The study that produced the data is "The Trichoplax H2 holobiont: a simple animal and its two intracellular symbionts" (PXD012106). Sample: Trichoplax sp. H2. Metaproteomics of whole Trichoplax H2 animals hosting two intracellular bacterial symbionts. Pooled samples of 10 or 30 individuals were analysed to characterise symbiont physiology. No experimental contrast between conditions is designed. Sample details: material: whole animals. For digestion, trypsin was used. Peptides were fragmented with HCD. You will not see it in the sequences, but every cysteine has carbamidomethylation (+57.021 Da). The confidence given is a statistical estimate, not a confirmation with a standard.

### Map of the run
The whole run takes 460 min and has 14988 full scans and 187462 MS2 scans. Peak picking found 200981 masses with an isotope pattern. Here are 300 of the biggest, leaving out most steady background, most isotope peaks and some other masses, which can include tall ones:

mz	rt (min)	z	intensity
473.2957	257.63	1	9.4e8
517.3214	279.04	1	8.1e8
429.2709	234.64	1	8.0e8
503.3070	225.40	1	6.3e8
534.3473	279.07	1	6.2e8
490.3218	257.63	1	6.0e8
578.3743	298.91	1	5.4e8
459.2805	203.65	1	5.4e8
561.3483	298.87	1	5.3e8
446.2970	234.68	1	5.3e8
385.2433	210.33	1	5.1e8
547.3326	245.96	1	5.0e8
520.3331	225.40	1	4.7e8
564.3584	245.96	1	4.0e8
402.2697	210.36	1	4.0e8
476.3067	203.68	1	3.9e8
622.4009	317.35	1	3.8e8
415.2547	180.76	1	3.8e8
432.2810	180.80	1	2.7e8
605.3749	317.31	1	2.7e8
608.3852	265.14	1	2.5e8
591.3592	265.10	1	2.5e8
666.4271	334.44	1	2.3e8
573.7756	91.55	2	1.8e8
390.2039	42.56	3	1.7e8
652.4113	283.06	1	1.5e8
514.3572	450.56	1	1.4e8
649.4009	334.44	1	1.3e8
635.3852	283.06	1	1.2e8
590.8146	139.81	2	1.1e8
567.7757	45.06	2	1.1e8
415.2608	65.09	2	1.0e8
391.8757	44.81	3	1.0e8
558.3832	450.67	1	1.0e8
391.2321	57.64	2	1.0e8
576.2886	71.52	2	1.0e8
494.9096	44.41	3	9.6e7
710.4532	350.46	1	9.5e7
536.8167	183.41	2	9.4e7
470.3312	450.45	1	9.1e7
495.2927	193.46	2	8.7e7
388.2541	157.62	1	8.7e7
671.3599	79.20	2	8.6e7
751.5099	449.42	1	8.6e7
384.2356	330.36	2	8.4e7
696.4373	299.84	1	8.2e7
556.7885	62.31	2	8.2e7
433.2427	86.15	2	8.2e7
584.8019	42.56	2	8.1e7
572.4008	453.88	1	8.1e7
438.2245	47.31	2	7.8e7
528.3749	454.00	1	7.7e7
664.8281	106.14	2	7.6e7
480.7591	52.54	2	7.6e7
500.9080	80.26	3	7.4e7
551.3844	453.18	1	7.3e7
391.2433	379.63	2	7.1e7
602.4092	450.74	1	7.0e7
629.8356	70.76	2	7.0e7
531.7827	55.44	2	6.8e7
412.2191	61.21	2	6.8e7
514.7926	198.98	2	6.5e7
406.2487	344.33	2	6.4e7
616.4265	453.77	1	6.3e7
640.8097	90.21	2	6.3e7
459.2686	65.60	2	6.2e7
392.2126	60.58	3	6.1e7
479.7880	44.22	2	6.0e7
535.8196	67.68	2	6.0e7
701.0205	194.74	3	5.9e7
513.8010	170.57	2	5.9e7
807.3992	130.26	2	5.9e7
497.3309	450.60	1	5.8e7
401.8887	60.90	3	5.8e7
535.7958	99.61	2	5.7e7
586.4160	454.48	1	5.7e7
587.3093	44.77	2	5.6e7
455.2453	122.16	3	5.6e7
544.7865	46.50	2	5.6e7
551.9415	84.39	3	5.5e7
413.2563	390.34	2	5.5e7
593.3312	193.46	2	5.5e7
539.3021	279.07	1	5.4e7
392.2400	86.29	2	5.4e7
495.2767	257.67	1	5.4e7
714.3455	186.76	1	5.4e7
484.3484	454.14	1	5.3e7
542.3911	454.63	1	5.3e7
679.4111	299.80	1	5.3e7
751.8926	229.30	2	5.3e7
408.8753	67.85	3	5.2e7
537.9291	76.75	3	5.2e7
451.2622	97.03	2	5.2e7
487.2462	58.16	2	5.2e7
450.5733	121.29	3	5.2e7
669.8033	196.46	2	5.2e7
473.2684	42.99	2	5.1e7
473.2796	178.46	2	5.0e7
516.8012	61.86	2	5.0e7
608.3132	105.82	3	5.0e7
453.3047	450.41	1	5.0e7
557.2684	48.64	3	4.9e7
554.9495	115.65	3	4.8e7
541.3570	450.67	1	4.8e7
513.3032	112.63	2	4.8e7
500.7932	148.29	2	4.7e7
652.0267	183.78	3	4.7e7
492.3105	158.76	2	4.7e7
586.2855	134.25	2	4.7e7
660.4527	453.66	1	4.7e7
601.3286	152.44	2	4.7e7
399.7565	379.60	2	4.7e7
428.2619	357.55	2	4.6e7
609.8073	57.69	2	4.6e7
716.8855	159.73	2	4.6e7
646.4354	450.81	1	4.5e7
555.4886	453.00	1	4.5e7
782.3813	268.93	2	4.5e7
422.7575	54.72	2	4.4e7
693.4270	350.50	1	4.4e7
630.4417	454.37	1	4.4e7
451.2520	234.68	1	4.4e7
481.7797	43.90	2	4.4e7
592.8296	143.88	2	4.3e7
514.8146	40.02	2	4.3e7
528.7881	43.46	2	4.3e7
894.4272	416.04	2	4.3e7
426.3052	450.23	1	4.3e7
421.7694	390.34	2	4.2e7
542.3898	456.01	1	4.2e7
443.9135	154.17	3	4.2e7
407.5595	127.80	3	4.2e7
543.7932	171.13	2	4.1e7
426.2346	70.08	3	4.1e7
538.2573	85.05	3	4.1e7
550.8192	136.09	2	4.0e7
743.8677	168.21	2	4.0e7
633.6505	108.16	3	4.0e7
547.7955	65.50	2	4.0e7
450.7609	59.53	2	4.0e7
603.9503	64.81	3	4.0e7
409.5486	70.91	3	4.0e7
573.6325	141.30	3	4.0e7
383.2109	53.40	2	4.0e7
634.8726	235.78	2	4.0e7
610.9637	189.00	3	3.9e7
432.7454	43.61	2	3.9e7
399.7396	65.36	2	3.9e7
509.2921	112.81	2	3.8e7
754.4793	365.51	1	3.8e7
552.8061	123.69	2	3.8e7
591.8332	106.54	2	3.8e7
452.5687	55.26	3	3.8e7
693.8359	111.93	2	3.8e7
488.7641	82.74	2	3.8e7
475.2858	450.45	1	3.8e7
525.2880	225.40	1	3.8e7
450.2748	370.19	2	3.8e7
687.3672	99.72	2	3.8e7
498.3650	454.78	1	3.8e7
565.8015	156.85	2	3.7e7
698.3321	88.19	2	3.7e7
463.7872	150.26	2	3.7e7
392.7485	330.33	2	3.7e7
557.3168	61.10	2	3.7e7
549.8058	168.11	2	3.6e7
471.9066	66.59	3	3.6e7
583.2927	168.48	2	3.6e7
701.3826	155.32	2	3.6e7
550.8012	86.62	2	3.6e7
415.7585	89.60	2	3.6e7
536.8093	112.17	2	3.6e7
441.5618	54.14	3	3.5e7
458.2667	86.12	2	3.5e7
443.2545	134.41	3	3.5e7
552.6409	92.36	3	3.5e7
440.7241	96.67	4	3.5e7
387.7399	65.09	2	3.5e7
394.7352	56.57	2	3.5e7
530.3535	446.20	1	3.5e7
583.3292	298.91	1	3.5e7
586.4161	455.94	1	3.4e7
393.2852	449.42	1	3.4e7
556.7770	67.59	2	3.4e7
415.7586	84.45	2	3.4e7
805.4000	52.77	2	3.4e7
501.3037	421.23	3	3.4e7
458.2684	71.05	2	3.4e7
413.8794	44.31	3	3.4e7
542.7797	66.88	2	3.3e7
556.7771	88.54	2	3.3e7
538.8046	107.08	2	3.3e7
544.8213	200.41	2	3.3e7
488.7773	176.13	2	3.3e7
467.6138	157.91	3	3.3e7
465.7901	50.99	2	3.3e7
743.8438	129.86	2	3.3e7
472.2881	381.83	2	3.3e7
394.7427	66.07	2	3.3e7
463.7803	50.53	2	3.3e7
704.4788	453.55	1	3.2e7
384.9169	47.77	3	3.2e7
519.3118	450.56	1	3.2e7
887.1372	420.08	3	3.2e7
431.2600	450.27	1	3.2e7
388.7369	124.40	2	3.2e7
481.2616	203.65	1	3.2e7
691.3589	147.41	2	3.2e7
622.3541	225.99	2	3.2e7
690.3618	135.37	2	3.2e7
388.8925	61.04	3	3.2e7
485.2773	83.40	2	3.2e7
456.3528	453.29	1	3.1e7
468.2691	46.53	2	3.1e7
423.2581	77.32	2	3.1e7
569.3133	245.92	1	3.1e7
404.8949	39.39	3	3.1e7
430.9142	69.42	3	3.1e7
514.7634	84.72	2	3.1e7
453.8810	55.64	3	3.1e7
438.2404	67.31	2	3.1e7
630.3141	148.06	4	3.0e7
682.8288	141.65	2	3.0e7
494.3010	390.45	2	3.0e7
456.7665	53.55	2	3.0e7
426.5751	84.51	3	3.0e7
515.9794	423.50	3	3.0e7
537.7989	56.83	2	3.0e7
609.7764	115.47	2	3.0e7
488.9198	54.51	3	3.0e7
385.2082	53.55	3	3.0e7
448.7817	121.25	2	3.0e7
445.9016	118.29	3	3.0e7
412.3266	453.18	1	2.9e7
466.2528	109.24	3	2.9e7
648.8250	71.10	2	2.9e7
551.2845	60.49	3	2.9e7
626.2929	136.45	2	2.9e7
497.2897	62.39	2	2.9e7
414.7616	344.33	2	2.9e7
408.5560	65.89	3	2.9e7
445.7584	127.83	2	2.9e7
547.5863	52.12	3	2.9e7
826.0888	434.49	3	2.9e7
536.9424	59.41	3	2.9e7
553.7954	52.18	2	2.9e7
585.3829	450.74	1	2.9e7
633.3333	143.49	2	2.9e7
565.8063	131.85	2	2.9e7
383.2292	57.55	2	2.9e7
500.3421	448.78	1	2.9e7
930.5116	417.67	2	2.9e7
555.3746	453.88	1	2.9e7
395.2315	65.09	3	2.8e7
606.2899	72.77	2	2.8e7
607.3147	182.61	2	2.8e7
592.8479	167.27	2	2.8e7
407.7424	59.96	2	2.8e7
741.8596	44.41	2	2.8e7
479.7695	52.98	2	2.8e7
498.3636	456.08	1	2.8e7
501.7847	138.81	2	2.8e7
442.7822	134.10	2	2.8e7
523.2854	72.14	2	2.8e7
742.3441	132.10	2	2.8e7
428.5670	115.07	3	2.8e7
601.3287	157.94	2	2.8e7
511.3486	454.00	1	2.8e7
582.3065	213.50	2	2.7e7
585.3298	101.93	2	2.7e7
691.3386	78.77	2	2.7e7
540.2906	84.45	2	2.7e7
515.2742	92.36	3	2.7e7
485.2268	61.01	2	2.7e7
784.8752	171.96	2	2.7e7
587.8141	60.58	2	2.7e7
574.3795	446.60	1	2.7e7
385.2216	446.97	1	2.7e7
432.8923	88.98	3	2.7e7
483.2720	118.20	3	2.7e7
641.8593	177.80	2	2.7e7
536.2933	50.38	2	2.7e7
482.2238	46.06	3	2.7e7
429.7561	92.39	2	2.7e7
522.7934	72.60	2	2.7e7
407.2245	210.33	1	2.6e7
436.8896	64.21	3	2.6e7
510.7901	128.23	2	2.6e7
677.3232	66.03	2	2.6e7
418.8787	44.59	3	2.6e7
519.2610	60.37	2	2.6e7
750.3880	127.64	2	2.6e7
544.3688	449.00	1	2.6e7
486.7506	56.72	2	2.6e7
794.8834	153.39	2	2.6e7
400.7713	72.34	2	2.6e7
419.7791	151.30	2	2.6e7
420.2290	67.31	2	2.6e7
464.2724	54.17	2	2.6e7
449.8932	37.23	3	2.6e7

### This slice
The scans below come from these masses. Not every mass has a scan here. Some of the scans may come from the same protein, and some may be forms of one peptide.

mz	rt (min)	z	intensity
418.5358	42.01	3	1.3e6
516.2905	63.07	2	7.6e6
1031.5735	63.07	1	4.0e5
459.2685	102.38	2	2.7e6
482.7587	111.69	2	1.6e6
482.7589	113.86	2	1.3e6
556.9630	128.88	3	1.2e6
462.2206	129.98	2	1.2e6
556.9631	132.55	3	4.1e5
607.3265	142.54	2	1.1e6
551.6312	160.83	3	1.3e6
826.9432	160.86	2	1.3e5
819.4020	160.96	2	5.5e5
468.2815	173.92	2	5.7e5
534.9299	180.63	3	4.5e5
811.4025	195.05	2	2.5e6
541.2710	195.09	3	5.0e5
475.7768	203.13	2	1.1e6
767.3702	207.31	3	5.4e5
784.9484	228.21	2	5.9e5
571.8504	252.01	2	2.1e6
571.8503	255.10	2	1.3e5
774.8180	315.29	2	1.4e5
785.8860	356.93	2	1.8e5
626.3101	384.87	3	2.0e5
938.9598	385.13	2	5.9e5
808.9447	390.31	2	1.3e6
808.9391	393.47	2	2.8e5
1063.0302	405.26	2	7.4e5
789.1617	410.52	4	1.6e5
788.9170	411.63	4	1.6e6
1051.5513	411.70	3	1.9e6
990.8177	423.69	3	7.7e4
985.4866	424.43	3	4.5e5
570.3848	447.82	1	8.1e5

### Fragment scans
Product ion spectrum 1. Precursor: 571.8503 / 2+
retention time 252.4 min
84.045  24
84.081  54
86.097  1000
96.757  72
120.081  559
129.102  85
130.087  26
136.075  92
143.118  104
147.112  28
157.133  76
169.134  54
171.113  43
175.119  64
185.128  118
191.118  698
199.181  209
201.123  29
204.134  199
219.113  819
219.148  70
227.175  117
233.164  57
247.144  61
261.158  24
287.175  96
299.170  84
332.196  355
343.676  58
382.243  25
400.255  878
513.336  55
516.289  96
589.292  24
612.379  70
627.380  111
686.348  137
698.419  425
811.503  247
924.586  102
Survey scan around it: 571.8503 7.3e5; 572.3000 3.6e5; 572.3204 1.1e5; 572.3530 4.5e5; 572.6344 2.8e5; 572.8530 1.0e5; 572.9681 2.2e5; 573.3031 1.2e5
Possible sequences: {"AFLLANIPVGK": "near certain"}
Protein: Nucleolar protein 56 (TRIADDRAFT_28215, B3S2U4, Trichoplax adhaerens)
Assigned peaks: 84.081: imm K-NH3, 86.097: imm L/I, 120.081: imm F, 129.102: y1-H2O, 130.087: y1-NH3, 147.112: y1, 157.133: internal LA-CO, 185.128: internal LA, 191.118: a2, 199.181: internal LL-CO, 204.134: y2, 219.113: b2, 227.175: internal LL, 233.164: internal FL-CO, 261.158: internal FL, 299.170: internal LAN, 332.196: b3, 382.243: y4-H2O, 400.255: y4, 513.336: y5, 627.380: y6, 698.419: y7, 811.503: y8, 924.586: y9

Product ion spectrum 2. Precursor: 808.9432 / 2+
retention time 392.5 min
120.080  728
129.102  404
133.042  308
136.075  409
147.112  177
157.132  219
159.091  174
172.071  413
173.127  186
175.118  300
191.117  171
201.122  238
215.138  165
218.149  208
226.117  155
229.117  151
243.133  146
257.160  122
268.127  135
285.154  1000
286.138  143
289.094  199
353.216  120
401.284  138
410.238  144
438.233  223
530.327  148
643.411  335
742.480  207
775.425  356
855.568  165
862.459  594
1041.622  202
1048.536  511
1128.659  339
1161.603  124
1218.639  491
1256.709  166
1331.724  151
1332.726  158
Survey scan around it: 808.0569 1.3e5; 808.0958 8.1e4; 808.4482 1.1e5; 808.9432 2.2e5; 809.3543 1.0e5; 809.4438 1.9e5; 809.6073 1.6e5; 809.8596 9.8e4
Possible sequences: {"LSCQSGELVLELIR": "very likely"}
Protein: Nucleolar protein 56 (TRIADDRAFT_28215, B3S2U4, Trichoplax adhaerens)
Assigned peaks: 133.042: imm C(cam), 173.127: a2, 175.118: y1, 201.122: b2, 401.284: y3, 530.327: y4, 643.411: y5, 742.480: y6, 855.568: y7, 1041.622: y9, 1128.659: y10, 1256.709: y11
Further peaks fit a co-eluting peptide: NGLLGLWSGTTANLAK (2+, m/z 808.44): 147.112: y1, 172.071: b2, 218.149: y2, 285.154: b3, 775.425: y8, 862.459: y9, 1048.536: y10, 1218.639: y12, 1331.724: y13

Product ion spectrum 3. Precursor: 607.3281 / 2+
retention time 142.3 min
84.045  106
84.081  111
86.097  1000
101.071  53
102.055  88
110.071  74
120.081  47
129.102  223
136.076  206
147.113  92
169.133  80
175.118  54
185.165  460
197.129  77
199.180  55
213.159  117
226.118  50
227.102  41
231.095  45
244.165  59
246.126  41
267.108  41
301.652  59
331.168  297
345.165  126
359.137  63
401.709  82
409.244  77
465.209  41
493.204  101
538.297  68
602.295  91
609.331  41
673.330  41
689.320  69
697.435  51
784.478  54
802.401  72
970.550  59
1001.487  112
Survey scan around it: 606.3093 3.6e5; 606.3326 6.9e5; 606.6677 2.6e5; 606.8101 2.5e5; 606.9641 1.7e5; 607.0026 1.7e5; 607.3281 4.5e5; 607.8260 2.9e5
Possible sequences: {"IVSDNYIYVK": "very likely"}
Protein: Nucleolar protein 56 (TRIADDRAFT_28215, B3S2U4, Trichoplax adhaerens)
Assigned peaks: 84.081: imm K-NH3, 86.097: imm L/I, 129.102: y1-H2O, 136.076: imm Y, 147.113: y1, 185.165: a2, 213.159: b2, 409.244: y3, 1001.487: y8

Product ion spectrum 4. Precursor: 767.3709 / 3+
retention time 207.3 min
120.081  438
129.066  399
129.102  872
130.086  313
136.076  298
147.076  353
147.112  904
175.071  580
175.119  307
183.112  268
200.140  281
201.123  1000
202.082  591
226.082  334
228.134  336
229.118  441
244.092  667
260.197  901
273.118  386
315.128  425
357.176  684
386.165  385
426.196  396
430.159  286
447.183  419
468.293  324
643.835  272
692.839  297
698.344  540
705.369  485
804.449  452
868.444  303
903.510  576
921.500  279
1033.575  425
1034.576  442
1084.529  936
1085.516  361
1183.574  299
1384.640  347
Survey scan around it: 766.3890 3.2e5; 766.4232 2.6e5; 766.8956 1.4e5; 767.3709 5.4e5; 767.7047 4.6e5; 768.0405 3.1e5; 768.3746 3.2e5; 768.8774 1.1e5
Possible sequences: {"SSSNALENINSVSEGIAHDDLK": "very likely"}
Protein: Nucleolar protein 56 (TRIADDRAFT_28215, B3S2U4, Trichoplax adhaerens)
Assigned peaks: 129.102: y1-H2O, 130.086: y1-NH3, 147.076: a2, 147.112: y1, 175.071: b2, 244.092: b3-H2O, 260.197: y2, 273.118: internal SNA, 357.176: internal LEN, 430.159: b5-NH3, 447.183: b5, 692.839: y13 2+, 698.344: y6, 868.444: y8, 1084.529: y10

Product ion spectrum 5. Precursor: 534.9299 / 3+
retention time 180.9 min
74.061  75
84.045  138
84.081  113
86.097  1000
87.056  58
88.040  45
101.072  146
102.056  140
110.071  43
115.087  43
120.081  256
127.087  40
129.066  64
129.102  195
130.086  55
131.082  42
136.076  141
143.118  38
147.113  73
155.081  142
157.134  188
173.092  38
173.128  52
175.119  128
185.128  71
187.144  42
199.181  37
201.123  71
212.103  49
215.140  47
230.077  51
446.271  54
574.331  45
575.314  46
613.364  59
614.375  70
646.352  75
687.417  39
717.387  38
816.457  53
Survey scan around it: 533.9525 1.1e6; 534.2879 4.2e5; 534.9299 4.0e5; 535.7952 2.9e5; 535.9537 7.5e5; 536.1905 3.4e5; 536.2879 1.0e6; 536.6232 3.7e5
Possible sequences: {"NDGAEVAQTAAELASR": "very likely"}
Protein: 3-hydroxyisobutyrate dehydrogenase, mitochondrial (TRIADDRAFT_50898, B3S8J7, Trichoplax adhaerens)
Assigned peaks: 74.061: imm T, 84.045: imm E-H2O, 86.097: imm L/I, 87.056: a1, 88.040: imm D, 101.072: imm Q, 102.056: imm E, 175.119: y1, 230.077: b2, 446.271: y4, 575.314: y5, 646.352: y6, 717.387: y7

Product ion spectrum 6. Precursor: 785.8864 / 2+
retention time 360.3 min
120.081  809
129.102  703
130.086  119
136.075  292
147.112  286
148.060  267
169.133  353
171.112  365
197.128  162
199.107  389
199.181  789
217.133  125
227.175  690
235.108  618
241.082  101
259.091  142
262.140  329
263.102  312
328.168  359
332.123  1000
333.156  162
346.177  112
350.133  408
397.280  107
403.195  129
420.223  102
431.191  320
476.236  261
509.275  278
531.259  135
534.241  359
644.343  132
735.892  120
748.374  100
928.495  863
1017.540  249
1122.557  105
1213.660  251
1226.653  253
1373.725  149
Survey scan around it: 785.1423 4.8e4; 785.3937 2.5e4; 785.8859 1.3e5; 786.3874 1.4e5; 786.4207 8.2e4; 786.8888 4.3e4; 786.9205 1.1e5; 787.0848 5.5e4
Possible sequences: {"DFSVVFQTLKEEE": "near certain"}
Protein: 3-hydroxyisobutyrate dehydrogenase, mitochondrial (TRIADDRAFT_50898, B3S8J7, Trichoplax adhaerens)
Assigned peaks: 120.081: imm F, 148.060: y1, 235.108: a2, 259.091: y2-H2O, 263.102: b2, 332.123: b3-H2O, 350.133: b3, 431.191: b4-H2O, 534.241: y4, 748.374: y6, 1122.557: y9
Further peaks fit a co-eluting peptide: TPFGQLPILEVDDK (2+, m/z 786.42): 147.112: y1, 199.107: b2, 262.140: y2, 346.177: b3, 403.195: b4, 476.236: y4, 531.259: b5, 644.343: b6, 928.495: y8, 1226.653: y11, 1373.725: y12

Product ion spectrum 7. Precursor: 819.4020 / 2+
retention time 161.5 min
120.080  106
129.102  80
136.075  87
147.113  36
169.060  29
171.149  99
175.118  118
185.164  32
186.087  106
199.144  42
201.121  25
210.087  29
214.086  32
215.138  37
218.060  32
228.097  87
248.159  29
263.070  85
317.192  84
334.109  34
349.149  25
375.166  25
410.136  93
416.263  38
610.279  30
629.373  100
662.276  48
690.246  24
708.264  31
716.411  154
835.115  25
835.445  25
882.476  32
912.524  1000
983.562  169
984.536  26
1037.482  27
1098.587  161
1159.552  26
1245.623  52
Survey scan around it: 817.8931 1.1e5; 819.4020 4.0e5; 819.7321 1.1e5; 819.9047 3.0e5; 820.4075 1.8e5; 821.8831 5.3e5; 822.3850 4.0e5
Possible sequences: {"GSTFM(+15.99)DAPVSGGVVAAR": "near certain"}
Protein: 3-hydroxyisobutyrate dehydrogenase, mitochondrial (TRIADDRAFT_50898, B3S8J7, Trichoplax adhaerens)
Assigned peaks: 120.080: imm F, 171.149: internal VV-CO, 175.118: y1, 199.144: internal VV, 228.097: b3-H2O, 263.070: internal M(+15.99)D, 317.192: y3, 375.166: b4-H2O, 410.136: internal FM(+15.99)D, 416.263: y4, 629.373: y7, 662.276: b7-CH4SO, 708.264: b7-H2O, 716.411: y8, 912.524: y10, 983.562: y11, 1098.587: y12, 1245.623: y13

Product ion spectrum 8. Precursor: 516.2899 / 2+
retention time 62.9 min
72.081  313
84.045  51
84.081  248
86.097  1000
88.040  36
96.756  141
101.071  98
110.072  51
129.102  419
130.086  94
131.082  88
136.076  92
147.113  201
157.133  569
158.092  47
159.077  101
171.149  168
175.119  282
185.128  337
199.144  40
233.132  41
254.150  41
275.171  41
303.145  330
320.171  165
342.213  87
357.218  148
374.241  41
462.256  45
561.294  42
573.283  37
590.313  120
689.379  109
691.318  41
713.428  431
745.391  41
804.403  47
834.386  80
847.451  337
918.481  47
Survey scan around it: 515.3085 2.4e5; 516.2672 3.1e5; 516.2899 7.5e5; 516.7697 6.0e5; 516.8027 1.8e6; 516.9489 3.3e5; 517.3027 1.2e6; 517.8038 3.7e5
Possible sequences: {"LASAVQESVK": "near certain"}
Protein: Nucleolar protein 56 (TRIADDRAFT_28215, B3S2U4, Trichoplax adhaerens)
Assigned peaks: 72.081: imm V, 84.045: imm E-H2O, 84.081: imm K-NH3, 86.097: imm L/I, 101.071: imm Q, 129.102: y1-H2O, 130.086: y1-NH3, 131.082: internal AS-CO, 147.113: y1, 157.133: a2, 159.077: internal AS, 185.128: b2, 254.150: b3-H2O, 462.256: y4, 573.283: y5-NH3, 590.313: y5, 689.379: y6, 847.451: y8, 918.481: y9

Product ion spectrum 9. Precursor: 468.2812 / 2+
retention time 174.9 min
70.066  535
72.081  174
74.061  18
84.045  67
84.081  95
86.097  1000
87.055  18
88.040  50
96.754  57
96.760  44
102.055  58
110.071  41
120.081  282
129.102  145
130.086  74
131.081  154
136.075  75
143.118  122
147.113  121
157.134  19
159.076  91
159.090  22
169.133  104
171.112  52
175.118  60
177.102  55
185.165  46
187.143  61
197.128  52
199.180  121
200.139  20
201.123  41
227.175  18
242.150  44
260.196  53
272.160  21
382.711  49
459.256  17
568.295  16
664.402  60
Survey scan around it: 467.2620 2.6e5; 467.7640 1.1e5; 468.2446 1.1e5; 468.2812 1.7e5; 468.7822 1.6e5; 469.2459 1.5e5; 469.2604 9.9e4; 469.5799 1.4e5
Possible sequences: {"SALLQYLK": "very likely"}
Protein: Nucleolar protein 56 (TRIADDRAFT_28215, B3S2U4, Trichoplax adhaerens)
Assigned peaks: 84.045: imm Q-NH3, 84.081: imm K-NH3, 86.097: imm L/I, 129.102: y1-H2O, 130.086: y1-NH3, 131.081: a2, 136.075: imm Y, 147.113: y1, 159.076: b2, 260.196: y2, 272.160: b3, 664.402: y5

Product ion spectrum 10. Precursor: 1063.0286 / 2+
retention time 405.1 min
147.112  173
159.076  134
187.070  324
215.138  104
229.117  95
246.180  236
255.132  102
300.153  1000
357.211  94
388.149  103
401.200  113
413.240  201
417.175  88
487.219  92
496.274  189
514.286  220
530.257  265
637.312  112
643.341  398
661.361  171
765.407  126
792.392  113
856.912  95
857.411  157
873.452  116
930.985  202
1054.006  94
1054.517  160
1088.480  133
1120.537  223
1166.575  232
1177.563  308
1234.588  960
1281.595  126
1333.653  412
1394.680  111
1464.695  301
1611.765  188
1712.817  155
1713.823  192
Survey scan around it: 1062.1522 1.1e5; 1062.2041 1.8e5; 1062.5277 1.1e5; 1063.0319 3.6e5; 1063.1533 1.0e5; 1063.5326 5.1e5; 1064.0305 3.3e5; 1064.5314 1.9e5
Possible sequences: {"DALLTFMVGGPEEKFDEVK": "near certain"}
Protein: 3-hydroxyisobutyrate dehydrogenase, mitochondrial (TRIADDRAFT_50898, B3S8J7, Trichoplax adhaerens)
Assigned peaks: 147.112: y1, 159.076: a2, 187.070: b2, 215.138: internal LT, 229.117: internal EV, 246.180: y2, 300.153: b3, 357.211: y3-H2O, 413.240: b4, 496.274: b5-H2O, 514.286: b5, 637.312: y5, 643.341: b6-H2O, 661.361: b6, 765.407: y6, 792.392: b7, 856.912: y15 2+, 857.411: y15 2+ isotope, 873.452: b8-H2O, 1054.006: precursor-H2O 2+, 1054.517: precursor-NH3 2+, 1120.537: y9, 1177.563: y10, 1234.588: y11, 1333.653: y12, 1464.695: y13, 1611.765: y14, 1712.817: y15, 1713.823: y15 isotope

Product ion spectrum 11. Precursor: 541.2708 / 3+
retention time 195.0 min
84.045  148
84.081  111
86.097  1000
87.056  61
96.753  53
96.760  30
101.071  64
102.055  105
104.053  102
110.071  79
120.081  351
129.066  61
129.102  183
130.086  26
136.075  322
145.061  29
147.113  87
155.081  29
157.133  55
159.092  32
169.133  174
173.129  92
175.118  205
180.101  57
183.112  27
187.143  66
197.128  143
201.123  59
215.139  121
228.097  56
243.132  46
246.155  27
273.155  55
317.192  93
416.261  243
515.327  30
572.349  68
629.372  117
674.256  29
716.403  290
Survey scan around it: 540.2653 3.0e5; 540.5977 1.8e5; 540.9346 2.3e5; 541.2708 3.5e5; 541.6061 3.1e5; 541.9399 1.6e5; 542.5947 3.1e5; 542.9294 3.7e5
Relative to scan 7, this peptide measures about 16.00 Da lighter. Recurring here: that scan's y1, y3, y4, y7 and y8.
Possible sequences: {"GSTFMDAPVSGGVVAAR": "near certain"}
Protein: 3-hydroxyisobutyrate dehydrogenase, mitochondrial (TRIADDRAFT_50898, B3S8J7, Trichoplax adhaerens)
Assigned peaks: 104.053: imm M, 120.081: imm F, 145.061: b2, 175.118: y1, 228.097: b3-H2O, 246.155: y2, 317.192: y3, 416.261: y4, 515.327: y5, 572.349: y6, 629.372: y7, 716.403: y8

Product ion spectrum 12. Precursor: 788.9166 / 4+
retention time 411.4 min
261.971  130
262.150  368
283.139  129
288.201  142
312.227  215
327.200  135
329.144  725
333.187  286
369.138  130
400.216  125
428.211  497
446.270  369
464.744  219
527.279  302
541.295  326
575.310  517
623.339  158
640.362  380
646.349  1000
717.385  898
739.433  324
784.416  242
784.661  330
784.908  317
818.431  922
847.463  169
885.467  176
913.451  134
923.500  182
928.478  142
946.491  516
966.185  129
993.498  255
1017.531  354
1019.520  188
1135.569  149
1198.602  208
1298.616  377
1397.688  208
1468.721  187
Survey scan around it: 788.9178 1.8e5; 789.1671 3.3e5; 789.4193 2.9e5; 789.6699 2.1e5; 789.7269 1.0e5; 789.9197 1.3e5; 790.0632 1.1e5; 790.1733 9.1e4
Relative to scan 5, the neutral mass is about 1549.87 Da heavier. Recurring here: scan 5's y4, y5, y6 and y7.
Possible sequences: {"VIVNDVVPESVSALKNDGAEVAQTAAELASR": "very likely"}
Protein: 3-hydroxyisobutyrate dehydrogenase, mitochondrial (TRIADDRAFT_50898, B3S8J7, Trichoplax adhaerens)
Assigned peaks: 262.150: y2, 312.227: b3, 327.200: internal IVN, 329.144: internal VND, 333.187: y3, 400.216: internal VAQT, 428.211: internal VNDV, 446.270: y4, 464.744: y9-H2O 2+, 541.295: b5, 575.310: y5, 623.339: b6-NH3, 640.362: b6, 646.349: y6, 717.385: y7, 739.433: b7, 784.416: precursor-H2O 4+, 784.661: precursor-NH3 4+, 784.908: precursor-NH3 4+ isotope, 818.431: y8, 928.478: y9-H2O, 946.491: y9, 1017.531: y10, 1198.602: y24-H2O 2+

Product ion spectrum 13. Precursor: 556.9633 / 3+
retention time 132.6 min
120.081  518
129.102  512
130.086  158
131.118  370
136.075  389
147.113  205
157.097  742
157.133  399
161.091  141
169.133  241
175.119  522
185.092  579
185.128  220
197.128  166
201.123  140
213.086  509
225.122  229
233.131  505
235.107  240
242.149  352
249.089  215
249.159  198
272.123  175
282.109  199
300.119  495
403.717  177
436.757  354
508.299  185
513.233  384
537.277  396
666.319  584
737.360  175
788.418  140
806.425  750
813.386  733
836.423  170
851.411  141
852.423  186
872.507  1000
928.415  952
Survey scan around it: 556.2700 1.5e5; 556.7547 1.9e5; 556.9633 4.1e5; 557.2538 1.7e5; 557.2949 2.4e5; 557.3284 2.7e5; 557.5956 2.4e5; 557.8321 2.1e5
Possible sequences: {"TSTIVTM(+15.99)LPSNPHVR": "toss-up"}
Protein: 3-hydroxyisobutyrate dehydrogenase, mitochondrial (TRIADDRAFT_50898, B3S8J7, Trichoplax adhaerens), if the peptide is right
Assigned peaks: 161.091: a2, 175.119: y1, 272.123: b3-H2O, 403.717: y7 2+, 508.299: y4, 788.418: y7-H2O, 806.425: y7

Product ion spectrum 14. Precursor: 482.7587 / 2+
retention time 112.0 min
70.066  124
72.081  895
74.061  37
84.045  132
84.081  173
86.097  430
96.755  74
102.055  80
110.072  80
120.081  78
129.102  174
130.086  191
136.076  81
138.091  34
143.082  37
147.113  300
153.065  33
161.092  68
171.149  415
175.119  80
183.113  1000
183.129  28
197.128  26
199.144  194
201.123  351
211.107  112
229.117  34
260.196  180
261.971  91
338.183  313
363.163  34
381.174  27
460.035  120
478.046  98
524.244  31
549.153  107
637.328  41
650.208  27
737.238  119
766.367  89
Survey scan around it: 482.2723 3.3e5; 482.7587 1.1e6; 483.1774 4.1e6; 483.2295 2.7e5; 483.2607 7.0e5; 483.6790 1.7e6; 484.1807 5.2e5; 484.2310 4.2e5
Possible sequences: {"VVELADYR": "near certain"}
Protein: Nucleolar protein 56 (TRIADDRAFT_28215, B3S2U4, Trichoplax adhaerens)
Assigned peaks: 72.081: imm V, 84.045: imm E-H2O, 86.097: imm L/I, 102.055: imm E, 136.076: imm Y, 171.149: a2, 175.119: y1, 199.144: b2, 338.183: y2, 524.244: y4, 637.328: y5, 766.367: y6

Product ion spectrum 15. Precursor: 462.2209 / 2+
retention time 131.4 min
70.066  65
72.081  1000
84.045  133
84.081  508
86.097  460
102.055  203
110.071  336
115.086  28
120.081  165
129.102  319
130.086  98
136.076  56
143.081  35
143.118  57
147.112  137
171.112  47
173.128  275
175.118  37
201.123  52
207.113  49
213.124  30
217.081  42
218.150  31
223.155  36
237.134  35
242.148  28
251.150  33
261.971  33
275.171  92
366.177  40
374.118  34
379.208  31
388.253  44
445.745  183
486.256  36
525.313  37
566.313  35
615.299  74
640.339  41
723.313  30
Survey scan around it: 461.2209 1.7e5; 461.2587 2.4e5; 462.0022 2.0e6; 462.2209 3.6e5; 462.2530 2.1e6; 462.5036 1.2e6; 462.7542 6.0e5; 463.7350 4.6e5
Possible sequences: {"SILDCMGK": "very likely"}
Protein: 3-hydroxyisobutyrate dehydrogenase, mitochondrial (TRIADDRAFT_50898, B3S8J7, Trichoplax adhaerens)
Assigned peaks: 84.081: imm K-NH3, 86.097: imm L/I, 129.102: y1-H2O, 130.086: y1-NH3, 147.112: y1, 173.128: a2, 201.123: b2, 723.313: y6
Further peaks fit a co-eluting peptide: KLDEEVAAVHLDHLGAK (4+, m/z 462.00): 218.150: y2, 275.171: y3, 388.253: y4, 486.256: b4, 525.313: y5, 615.299: b5, 640.339: y6

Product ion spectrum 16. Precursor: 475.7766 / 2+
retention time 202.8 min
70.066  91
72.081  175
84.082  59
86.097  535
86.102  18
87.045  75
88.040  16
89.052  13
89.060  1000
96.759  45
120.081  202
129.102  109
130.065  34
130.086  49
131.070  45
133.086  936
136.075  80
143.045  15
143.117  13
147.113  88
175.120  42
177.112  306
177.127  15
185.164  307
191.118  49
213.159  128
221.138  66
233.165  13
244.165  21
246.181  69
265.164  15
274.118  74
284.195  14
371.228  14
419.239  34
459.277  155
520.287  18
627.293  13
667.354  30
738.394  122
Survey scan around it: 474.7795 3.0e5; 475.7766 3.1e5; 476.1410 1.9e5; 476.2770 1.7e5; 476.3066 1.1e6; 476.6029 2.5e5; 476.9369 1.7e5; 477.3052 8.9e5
Possible sequences: {"LVAFTPFR": "near certain"}
Protein: Nucleolar protein 56 (TRIADDRAFT_28215, B3S2U4, Trichoplax adhaerens)
Assigned peaks: 70.066: imm P, 72.081: imm V, 86.097: imm L/I, 120.081: imm F, 175.120: y1, 185.164: a2, 213.159: b2, 284.195: b3, 419.239: y3, 520.287: y4, 667.354: y5, 738.394: y6

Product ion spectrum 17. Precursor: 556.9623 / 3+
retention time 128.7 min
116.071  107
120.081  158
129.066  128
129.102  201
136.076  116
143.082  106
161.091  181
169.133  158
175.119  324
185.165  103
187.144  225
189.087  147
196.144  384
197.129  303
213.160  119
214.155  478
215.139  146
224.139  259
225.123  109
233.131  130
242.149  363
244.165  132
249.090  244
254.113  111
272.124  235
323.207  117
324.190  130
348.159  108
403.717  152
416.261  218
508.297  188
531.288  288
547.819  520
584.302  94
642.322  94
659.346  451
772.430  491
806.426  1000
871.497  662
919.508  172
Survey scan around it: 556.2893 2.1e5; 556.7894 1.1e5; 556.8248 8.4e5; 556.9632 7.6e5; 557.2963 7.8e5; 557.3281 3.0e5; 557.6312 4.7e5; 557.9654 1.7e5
Possible sequences: {"TSTIVTM(+15.99)LPSNPHVR": "very likely"}
Protein: 3-hydroxyisobutyrate dehydrogenase, mitochondrial (TRIADDRAFT_50898, B3S8J7, Trichoplax adhaerens)
Assigned peaks: 161.091: a2, 175.119: y1, 189.087: b2, 272.124: b3-H2O, 348.159: internal VTM(+15.99), 403.717: y7 2+, 508.297: y4, 584.302: y10 2+, 806.426: y7, 919.508: y8
Further peaks fit a co-eluting peptide: QIVLQDQIR (2+, m/z 556.82): 242.149: b2, 416.261: y3, 531.288: y4, 659.346: y5, 772.430: y6, 871.497: y7

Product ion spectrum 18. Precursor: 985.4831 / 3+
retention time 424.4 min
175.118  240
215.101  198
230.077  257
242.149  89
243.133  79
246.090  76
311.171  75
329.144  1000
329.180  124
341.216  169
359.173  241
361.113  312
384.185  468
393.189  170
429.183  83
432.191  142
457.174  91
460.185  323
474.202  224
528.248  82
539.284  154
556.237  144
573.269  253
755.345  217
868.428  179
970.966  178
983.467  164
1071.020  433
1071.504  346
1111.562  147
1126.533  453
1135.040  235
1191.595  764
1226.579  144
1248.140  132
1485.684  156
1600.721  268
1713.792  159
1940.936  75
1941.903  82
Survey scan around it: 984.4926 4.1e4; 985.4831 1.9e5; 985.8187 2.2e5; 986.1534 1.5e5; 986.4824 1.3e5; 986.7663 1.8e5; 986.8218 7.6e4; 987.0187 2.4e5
Possible sequences: {"VDNMIIQSINLLDQMDKDINTFSMR": "near certain"}
Protein: Nucleolar protein 56 (TRIADDRAFT_28215, B3S2U4, Trichoplax adhaerens)
Assigned peaks: 175.118: y1, 215.101: b2, 230.077: internal DN, 242.149: internal IQ, 246.090: internal NM, 311.171: internal IQS-H2O, 329.144: b3, 329.180: internal IQS, 341.216: internal INL, 359.173: internal NMI, 393.189: y3, 432.191: a4, 460.185: b4, 474.202: internal DNMI, 556.237: b5-NH3, 573.269: b5, 755.345: y6, 868.428: y7, 970.966: y16 2+, 983.467: y8, 1071.020: y18 2+, 1111.562: y9, 1126.533: y19-NH3 2+, 1135.040: y19 2+, 1191.595: y20 2+, 1226.579: y10, 1248.140: y21 2+, 1485.684: y12, 1600.721: y13, 1713.792: y14, 1940.936: y16

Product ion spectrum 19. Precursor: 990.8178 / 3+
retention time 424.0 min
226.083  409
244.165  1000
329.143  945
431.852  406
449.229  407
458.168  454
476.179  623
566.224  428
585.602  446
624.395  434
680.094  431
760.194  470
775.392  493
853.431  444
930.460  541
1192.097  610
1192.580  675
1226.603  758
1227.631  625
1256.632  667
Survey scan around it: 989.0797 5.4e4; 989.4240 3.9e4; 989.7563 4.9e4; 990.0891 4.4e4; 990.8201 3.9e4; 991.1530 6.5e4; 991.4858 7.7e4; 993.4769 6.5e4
Relative to scan 18, this peptide measures about 16.00 Da heavier. Recurring here: scan 18's b3 and y10. Moved by the same mass: scan 18's b4 to 476.179.
Possible sequences: {"VDNM(+15.99)IIQSINLLDQMDKDINTFSMR": "toss-up"}
Protein: Nucleolar protein 56 (TRIADDRAFT_28215, B3S2U4, Trichoplax adhaerens), if the peptide is right
Assigned peaks: 329.143: b3, 458.168: b4-H2O, 476.179: b4, 1226.603: y10

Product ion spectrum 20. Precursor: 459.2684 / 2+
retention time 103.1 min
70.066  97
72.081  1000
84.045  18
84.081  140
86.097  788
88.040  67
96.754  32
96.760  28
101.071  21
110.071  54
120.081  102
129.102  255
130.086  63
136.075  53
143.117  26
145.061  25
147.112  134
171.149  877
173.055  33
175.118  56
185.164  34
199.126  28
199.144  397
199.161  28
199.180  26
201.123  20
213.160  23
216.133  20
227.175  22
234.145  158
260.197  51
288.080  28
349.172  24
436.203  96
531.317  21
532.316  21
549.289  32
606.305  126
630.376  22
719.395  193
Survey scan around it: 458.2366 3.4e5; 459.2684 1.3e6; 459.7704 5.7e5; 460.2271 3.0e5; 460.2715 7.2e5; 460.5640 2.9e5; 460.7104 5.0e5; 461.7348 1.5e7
Possible sequences: {"VVLGISDSK": "near certain"}
Protein: Nucleolar protein 56 (TRIADDRAFT_28215, B3S2U4, Trichoplax adhaerens)
Assigned peaks: 72.081: imm V, 84.081: imm K-NH3, 86.097: imm L/I, 88.040: imm D, 129.102: y1-H2O, 130.086: y1-NH3, 147.112: y1, 171.149: a2, 185.164: internal VL-CO, 199.144: b2, 201.123: internal IS, 213.160: internal VL, 216.133: y2-H2O, 234.145: y2, 349.172: y3, 436.203: y4, 549.289: y5, 606.305: y6, 719.395: y7

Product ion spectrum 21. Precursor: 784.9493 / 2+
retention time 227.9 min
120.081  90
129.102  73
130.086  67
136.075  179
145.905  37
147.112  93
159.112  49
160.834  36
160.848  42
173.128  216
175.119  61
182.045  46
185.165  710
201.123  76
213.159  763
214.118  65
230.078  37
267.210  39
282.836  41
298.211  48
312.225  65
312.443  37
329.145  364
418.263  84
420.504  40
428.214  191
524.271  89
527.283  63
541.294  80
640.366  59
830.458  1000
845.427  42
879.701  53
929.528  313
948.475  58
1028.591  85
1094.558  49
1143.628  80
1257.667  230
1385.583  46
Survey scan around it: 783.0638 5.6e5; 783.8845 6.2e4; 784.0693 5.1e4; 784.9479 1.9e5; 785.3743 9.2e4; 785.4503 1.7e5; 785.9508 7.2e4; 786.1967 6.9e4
Relative to scan 12, this peptide measures about 1583.75 Da lighter. Shared peaks include scan 12's b3, b5 and b6.
Possible sequences: {"VIVNDVVPESVSALK": "near certain"}
Protein: 3-hydroxyisobutyrate dehydrogenase, mitochondrial (TRIADDRAFT_50898, B3S8J7, Trichoplax adhaerens)
Assigned peaks: 129.102: y1-H2O, 130.086: y1-NH3, 147.112: y1, 185.165: a2, 213.159: b2, 214.118: internal VN, 230.078: internal ND, 312.225: b3, 329.145: internal VND, 418.263: y4, 428.214: internal VNDV, 524.271: b5-NH3, 541.294: b5, 640.366: b6, 830.458: y8, 929.528: y9, 1028.591: y10, 1143.628: y11, 1257.667: y12

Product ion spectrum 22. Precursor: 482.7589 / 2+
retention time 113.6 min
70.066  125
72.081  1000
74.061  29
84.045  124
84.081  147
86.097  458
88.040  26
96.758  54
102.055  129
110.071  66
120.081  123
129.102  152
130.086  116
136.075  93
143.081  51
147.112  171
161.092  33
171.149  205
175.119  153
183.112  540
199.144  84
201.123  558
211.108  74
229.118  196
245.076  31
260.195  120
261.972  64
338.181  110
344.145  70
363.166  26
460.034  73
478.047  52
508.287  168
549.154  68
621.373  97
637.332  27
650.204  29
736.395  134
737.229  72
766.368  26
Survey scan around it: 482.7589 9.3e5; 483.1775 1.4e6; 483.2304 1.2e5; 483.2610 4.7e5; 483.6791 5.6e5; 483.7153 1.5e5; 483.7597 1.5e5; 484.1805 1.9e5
The same precursor as scan 14, but 2 min later. Shared peaks include scan 14's b2, y1, y2, y5 and y6.
Possible sequences: {"VVELADYR": "very likely"}
Protein: Nucleolar protein 56 (TRIADDRAFT_28215, B3S2U4, Trichoplax adhaerens)
Assigned peaks: 72.081: imm V, 84.045: imm E-H2O, 86.097: imm L/I, 88.040: imm D, 102.055: imm E, 136.075: imm Y, 171.149: a2, 175.119: y1, 199.144: b2, 338.181: y2, 637.332: y5, 766.368: y6

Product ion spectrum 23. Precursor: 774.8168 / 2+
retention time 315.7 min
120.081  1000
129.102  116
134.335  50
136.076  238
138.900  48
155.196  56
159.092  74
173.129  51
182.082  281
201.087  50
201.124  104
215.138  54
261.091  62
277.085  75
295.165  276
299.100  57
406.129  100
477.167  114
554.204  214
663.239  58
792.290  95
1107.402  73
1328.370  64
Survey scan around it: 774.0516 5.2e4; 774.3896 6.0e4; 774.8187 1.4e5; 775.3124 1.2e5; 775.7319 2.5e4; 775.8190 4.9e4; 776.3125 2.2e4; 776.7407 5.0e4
Possible sequences: none found

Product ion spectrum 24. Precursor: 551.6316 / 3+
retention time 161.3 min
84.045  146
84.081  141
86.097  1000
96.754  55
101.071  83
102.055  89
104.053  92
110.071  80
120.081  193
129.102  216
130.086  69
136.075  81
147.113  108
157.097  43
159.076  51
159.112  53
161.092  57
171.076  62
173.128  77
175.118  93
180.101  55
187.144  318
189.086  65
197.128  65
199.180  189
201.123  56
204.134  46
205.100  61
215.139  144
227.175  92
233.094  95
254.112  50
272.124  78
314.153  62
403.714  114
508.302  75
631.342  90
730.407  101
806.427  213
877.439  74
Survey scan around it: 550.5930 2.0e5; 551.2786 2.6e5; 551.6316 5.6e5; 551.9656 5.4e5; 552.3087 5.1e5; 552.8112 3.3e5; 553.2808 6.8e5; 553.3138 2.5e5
Compared with scan 17, this peptide measures about 15.99 Da lighter. The peaks in common include scan 17's b2, y1, y4, y7 and y7 2+.
Possible sequences: {"TSTIVTMLPSNPHVR": "very likely"}
Protein: 3-hydroxyisobutyrate dehydrogenase, mitochondrial (TRIADDRAFT_50898, B3S8J7, Trichoplax adhaerens)
Assigned peaks: 86.097: imm L/I, 104.053: imm M, 110.071: imm H, 161.092: a2, 171.076: b2-H2O, 175.118: y1, 189.086: b2, 272.124: b3-H2O, 403.714: y7 2+, 508.302: y4, 806.427: y7

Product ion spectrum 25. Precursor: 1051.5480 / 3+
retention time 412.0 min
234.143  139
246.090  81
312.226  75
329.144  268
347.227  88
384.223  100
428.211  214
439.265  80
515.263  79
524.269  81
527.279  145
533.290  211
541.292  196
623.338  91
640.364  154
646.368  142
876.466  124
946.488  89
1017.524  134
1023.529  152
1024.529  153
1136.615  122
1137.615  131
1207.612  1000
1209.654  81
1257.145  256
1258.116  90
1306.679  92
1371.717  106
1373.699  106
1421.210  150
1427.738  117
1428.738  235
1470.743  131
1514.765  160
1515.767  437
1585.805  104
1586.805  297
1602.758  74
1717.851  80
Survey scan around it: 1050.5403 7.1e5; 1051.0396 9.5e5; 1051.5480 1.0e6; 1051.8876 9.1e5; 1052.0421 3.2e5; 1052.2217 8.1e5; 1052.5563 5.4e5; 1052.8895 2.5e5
The same neutral mass as scan 12, in a different charge state. Shared peaks include that scan's b3, b5, b6, y9 and y10.
Possible sequences: {"VIVNDVVPESVSALKNDGAEVAQTAAELASR": "very likely"}
Protein: 3-hydroxyisobutyrate dehydrogenase, mitochondrial (TRIADDRAFT_50898, B3S8J7, Trichoplax adhaerens)
Assigned peaks: 312.226: b3, 329.144: internal VND, 428.211: internal VNDV, 524.269: b5-NH3, 541.292: b5, 640.364: b6, 946.488: y9, 1017.524: y10, 1207.612: y24 2+, 1257.145: y25 2+, 1306.679: y26 2+, 1373.699: y14, 1421.210: y28 2+, 1470.743: y29 2+, 1602.758: y16
Further peaks fit a co-eluting peptide: LGVNMASGYALFTEIGEISK (2+, m/z 1050.54): 234.143: y2, 347.227: y3, 384.223: b4, 515.263: b5, 533.290: y5, 876.466: y8, 1023.529: y9, 1136.615: y10, 1427.738: y13, 1514.765: y14, 1585.805: y15

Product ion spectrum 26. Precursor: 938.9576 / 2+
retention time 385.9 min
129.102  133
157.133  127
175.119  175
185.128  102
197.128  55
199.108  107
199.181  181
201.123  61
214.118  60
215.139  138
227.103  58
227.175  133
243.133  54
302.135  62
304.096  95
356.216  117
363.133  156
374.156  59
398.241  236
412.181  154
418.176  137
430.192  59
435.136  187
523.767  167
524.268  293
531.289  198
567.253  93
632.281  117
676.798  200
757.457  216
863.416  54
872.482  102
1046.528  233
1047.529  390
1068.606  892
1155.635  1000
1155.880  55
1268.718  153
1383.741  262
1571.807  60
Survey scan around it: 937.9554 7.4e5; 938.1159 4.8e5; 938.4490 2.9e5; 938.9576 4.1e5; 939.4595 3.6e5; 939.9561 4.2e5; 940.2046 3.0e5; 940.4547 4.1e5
Possible sequences: {"SSMGMDISPVDLINIER": "near certain"}
Protein: Nucleolar protein 56 (TRIADDRAFT_28215, B3S2U4, Trichoplax adhaerens)
Assigned peaks: 175.119: y1, 197.128: internal PV, 199.181: internal LI-CO, 201.123: internal IS, 215.139: internal IE-CO, 227.175: internal LI, 243.133: internal IE, 304.096: internal GMD, 363.133: b4, 435.136: internal MGMD, 531.289: y4, 757.457: y6, 872.482: y7, 1068.606: y9, 1155.635: y10, 1268.718: y11, 1383.741: y12, 1571.807: y14

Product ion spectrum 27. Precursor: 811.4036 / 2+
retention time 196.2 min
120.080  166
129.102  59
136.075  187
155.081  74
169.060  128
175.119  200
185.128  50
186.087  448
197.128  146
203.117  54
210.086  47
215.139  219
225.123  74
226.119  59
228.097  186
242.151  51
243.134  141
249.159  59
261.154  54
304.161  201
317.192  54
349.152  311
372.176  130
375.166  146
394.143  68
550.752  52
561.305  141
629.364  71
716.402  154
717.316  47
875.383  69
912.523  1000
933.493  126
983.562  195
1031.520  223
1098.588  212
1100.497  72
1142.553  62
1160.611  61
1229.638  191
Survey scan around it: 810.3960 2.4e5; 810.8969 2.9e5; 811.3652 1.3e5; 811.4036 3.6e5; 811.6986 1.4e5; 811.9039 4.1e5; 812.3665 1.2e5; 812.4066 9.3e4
The same neutral mass as scan 11, in a different charge state. Shared peaks include scan 11's y1, y3 and y8.
Possible sequences: {"GSTFMDAPVSGGVVAAR": "near certain"}
Protein: 3-hydroxyisobutyrate dehydrogenase, mitochondrial (TRIADDRAFT_50898, B3S8J7, Trichoplax adhaerens)
Assigned peaks: 120.080: imm F, 175.119: y1, 197.128: internal PV, 228.097: b3-H2O, 242.151: internal VAA, 317.192: y3, 375.166: b4-H2O, 394.143: internal FMD, 716.402: y8, 912.523: y10, 983.562: y11, 1098.588: y12, 1229.638: y13

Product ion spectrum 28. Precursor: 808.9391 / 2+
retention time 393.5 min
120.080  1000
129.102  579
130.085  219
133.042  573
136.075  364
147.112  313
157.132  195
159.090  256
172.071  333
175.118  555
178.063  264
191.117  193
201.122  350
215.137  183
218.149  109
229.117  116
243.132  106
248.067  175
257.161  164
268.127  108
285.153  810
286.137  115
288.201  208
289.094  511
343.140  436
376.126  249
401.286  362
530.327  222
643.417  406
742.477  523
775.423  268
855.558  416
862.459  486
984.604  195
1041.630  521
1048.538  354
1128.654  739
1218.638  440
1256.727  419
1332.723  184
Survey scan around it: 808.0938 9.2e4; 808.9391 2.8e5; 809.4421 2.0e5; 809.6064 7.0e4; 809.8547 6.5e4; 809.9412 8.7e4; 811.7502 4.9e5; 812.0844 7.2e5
The same precursor as scan 2. Shared peaks include that scan's y3, y4, y5, y6, y7, y9, y10 and y11.
Possible sequences: {"LSCQSGELVLELIR": "near certain"}
Protein: Nucleolar protein 56 (TRIADDRAFT_28215, B3S2U4, Trichoplax adhaerens)
Assigned peaks: 133.042: imm C(cam), 175.118: y1, 201.122: b2, 288.201: y2, 343.140: b3-H2O, 376.126: internal SCQ, 401.286: y3, 530.327: y4, 643.417: y5, 742.477: y6, 855.558: y7, 984.604: y8, 1041.630: y9, 1128.654: y10, 1256.727: y11

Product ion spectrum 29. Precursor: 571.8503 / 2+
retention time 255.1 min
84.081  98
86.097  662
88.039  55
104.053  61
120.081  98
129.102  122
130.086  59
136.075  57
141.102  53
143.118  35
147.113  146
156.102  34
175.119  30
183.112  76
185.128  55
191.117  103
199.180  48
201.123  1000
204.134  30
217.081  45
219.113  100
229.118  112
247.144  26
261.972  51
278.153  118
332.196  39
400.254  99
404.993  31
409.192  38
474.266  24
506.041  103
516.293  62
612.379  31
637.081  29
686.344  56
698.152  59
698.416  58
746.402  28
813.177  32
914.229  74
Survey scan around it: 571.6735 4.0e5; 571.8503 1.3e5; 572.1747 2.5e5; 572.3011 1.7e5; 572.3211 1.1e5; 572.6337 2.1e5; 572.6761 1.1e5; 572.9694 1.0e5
The same precursor as scan 1, but 3 min later. Shared peaks include that scan's b2, b3, y1, y2, y4 and y7.
Possible sequences: {"AFLLANIPVGK": "near certain"}
Protein: Nucleolar protein 56 (TRIADDRAFT_28215, B3S2U4, Trichoplax adhaerens)
Assigned peaks: 84.081: imm K-NH3, 86.097: imm L/I, 120.081: imm F, 129.102: y1-H2O, 130.086: y1-NH3, 147.113: y1, 191.117: a2, 204.134: y2, 219.113: b2, 332.196: b3, 400.254: y4, 698.416: y7

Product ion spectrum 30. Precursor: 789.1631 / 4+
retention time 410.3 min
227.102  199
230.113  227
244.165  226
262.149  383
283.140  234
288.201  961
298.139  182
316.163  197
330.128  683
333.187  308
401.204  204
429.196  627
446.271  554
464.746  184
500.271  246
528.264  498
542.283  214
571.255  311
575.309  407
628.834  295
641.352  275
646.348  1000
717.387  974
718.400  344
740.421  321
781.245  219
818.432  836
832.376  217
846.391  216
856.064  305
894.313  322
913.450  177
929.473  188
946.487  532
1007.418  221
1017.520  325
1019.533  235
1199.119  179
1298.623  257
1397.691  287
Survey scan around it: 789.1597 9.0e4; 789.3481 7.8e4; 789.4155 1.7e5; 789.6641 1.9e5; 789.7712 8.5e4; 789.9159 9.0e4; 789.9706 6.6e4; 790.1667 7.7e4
Relative to scan 12, the neutral mass is about 0.99 Da heavier. Recurring here: scan 12's y3, y4, y5, y6, y7, y8, y9 and y10. Shifted by that mass: scan 12's b5 to 542.283, b6 to 641.352, b7 to 740.421.
Possible sequences: {"VIVN(+0.98)DVVPESVSALKNDGAEVAQTAAELASR": "likely"}
Protein: 3-hydroxyisobutyrate dehydrogenase, mitochondrial (TRIADDRAFT_50898, B3S8J7, Trichoplax adhaerens), if the peptide is right
Assigned peaks: 227.102: internal PE, 230.113: internal QT, 262.149: y2, 316.163: y3-NH3, 330.128: internal VN(+0.98)D, 333.187: y3, 401.204: y8-NH3 2+, 429.196: internal VN(+0.98)DV, 446.271: y4, 464.746: y9-H2O 2+, 500.271: y10-H2O 2+, 542.283: b5, 575.309: y5, 641.352: b6, 646.348: y6, 717.387: y7, 740.421: b7, 818.432: y8, 929.473: y9-NH3, 946.487: y9, 1017.520: y10, 1019.533: b20 2+, 1199.119: y24-NH3 2+

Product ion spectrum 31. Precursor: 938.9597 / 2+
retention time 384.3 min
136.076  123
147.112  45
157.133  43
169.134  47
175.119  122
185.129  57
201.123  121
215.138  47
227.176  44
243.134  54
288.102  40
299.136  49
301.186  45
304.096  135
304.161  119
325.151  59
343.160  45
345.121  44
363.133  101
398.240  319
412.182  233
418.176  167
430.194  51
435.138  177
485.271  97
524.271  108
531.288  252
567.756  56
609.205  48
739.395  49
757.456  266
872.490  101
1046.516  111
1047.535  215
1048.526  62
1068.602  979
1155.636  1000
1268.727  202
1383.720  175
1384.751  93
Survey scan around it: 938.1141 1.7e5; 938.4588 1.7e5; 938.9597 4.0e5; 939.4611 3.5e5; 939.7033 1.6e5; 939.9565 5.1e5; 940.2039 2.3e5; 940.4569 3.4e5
Same precursor as scan 26, but 2 min earlier. The peaks in common include that scan's b4, y1, y4, y6, y7, y9, y10 and y11.
Possible sequences: {"SSMGMDISPVDLINIER": "near certain"}
Protein: Nucleolar protein 56 (TRIADDRAFT_28215, B3S2U4, Trichoplax adhaerens)
Assigned peaks: 175.119: y1, 201.123: internal IS, 215.138: internal IE-CO, 227.176: internal LI, 243.134: internal IE, 288.102: b3-H2O, 304.096: internal GMD, 304.161: y2, 345.121: b4-H2O, 363.133: b4, 435.138: internal MGMD, 531.288: y4, 609.205: b6, 757.456: y6, 872.490: y7, 1068.602: y9, 1155.636: y10, 1268.727: y11

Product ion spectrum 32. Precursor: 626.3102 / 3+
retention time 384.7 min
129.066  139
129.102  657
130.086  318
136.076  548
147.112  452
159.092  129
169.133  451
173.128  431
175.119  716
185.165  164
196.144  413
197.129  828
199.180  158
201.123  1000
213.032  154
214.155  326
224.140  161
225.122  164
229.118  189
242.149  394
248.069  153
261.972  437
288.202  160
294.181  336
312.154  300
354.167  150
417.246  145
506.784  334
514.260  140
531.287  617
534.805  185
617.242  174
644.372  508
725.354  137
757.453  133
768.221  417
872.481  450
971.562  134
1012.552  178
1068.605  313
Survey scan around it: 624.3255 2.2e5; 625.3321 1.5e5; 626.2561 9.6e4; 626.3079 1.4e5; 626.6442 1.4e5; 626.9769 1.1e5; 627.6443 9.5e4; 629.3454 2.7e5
The same neutral mass as scan 31, at another charge and at about the same time. Shared peaks include scan 31's y1, y4, y6, y7 and y9.
Possible sequences: {"SSMGMDISPVDLINIER": "near certain"}
Protein: Nucleolar protein 56 (TRIADDRAFT_28215, B3S2U4, Trichoplax adhaerens)
Assigned peaks: 175.119: y1, 312.154: internal PVD, 417.246: y3, 514.260: y4-NH3, 531.287: y4, 534.805: y9 2+, 644.372: y5, 757.453: y6, 872.481: y7, 1068.605: y9

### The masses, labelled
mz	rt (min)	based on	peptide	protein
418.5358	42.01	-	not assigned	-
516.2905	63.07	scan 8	LASAVQESVK	Nucleolar protein 56 (B3S2U4)
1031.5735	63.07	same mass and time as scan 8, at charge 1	LASAVQESVK	Nucleolar protein 56 (B3S2U4)
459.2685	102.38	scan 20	VVLGISDSK	Nucleolar protein 56 (B3S2U4)
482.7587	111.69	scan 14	VVELADYR	Nucleolar protein 56 (B3S2U4)
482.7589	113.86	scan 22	VVELADYR	Nucleolar protein 56 (B3S2U4)
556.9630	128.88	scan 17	TSTIVTM(+15.99)LPSNPHVR	3-hydroxyisobutyrate dehydrogenase, mitochondrial (B3S8J7)
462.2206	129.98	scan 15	SILDCMGK	3-hydroxyisobutyrate dehydrogenase, mitochondrial (B3S8J7)
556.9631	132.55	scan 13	TSTIVTM(+15.99)LPSNPHVR (uncertain)	3-hydroxyisobutyrate dehydrogenase, mitochondrial (B3S8J7), if the peptide is right
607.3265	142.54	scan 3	IVSDNYIYVK	Nucleolar protein 56 (B3S2U4)
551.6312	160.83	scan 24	TSTIVTMLPSNPHVR	3-hydroxyisobutyrate dehydrogenase, mitochondrial (B3S8J7)
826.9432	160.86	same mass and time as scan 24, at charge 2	TSTIVTMLPSNPHVR	3-hydroxyisobutyrate dehydrogenase, mitochondrial (B3S8J7)
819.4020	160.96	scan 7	GSTFM(+15.99)DAPVSGGVVAAR	3-hydroxyisobutyrate dehydrogenase, mitochondrial (B3S8J7)
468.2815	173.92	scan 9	SALLQYLK	Nucleolar protein 56 (B3S2U4)
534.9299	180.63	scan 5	NDGAEVAQTAAELASR	3-hydroxyisobutyrate dehydrogenase, mitochondrial (B3S8J7)
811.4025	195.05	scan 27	GSTFMDAPVSGGVVAAR	3-hydroxyisobutyrate dehydrogenase, mitochondrial (B3S8J7)
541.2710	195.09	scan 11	GSTFMDAPVSGGVVAAR	3-hydroxyisobutyrate dehydrogenase, mitochondrial (B3S8J7)
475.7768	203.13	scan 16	LVAFTPFR	Nucleolar protein 56 (B3S2U4)
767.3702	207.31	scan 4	SSSNALENINSVSEGIAHDDLK	Nucleolar protein 56 (B3S2U4)
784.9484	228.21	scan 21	VIVNDVVPESVSALK	3-hydroxyisobutyrate dehydrogenase, mitochondrial (B3S8J7)
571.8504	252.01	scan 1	AFLLANIPVGK	Nucleolar protein 56 (B3S2U4)
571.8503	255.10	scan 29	AFLLANIPVGK	Nucleolar protein 56 (B3S2U4)
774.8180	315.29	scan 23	not assigned	-
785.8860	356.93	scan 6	DFSVVFQTLKEEE	3-hydroxyisobutyrate dehydrogenase, mitochondrial (B3S8J7)
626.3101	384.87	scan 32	SSMGMDISPVDLINIER	Nucleolar protein 56 (B3S2U4)
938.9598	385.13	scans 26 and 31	SSMGMDISPVDLINIER	Nucleolar protein 56 (B3S2U4)
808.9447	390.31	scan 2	LSCQSGELVLELIR	Nucleolar protein 56 (B3S2U4)
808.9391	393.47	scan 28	LSCQSGELVLELIR	Nucleolar protein 56 (B3S2U4)
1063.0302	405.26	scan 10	DALLTFMVGGPEEKFDEVK	3-hydroxyisobutyrate dehydrogenase, mitochondrial (B3S8J7)
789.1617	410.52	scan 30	VIVN(+0.98)DVVPESVSALKNDGAEVAQTAAELASR (uncertain)	3-hydroxyisobutyrate dehydrogenase, mitochondrial (B3S8J7), if the peptide is right
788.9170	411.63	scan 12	VIVNDVVPESVSALKNDGAEVAQTAAELASR	3-hydroxyisobutyrate dehydrogenase, mitochondrial (B3S8J7)
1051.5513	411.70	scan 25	VIVNDVVPESVSALKNDGAEVAQTAAELASR	3-hydroxyisobutyrate dehydrogenase, mitochondrial (B3S8J7)
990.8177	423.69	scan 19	VDNM(+15.99)IIQSINLLDQMDKDINTFSMR (uncertain)	Nucleolar protein 56 (B3S2U4), if the peptide is right
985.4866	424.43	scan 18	VDNMIIQSINLLDQMDKDINTFSMR	Nucleolar protein 56 (B3S2U4)
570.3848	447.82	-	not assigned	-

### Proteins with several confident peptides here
- Scans 1, 2, 3, 4, 8, 9, 14, 16, 18, 20, 22, 26, 28, 29, 31 and 32: 11 peptides of Nucleolar protein 56 (TRIADDRAFT_28215, B3S2U4, Trichoplax adhaerens). These scans cover residues 46-86, 91-123, 164-188, 203-212, 250-266 and 271-286 of its 543 residues. Scan 19 may belong here too.
- Scans 5, 6, 7, 10, 11, 12, 15, 17, 21, 24, 25 and 27: 8 peptides of 3-hydroxyisobutyrate dehydrogenase, mitochondrial (TRIADDRAFT_50898, B3S8J7, Trichoplax adhaerens). These scans cover residues 16-61, 102-145 and 273-285 of its 285 residues. Scans 13 and 30 may belong here too.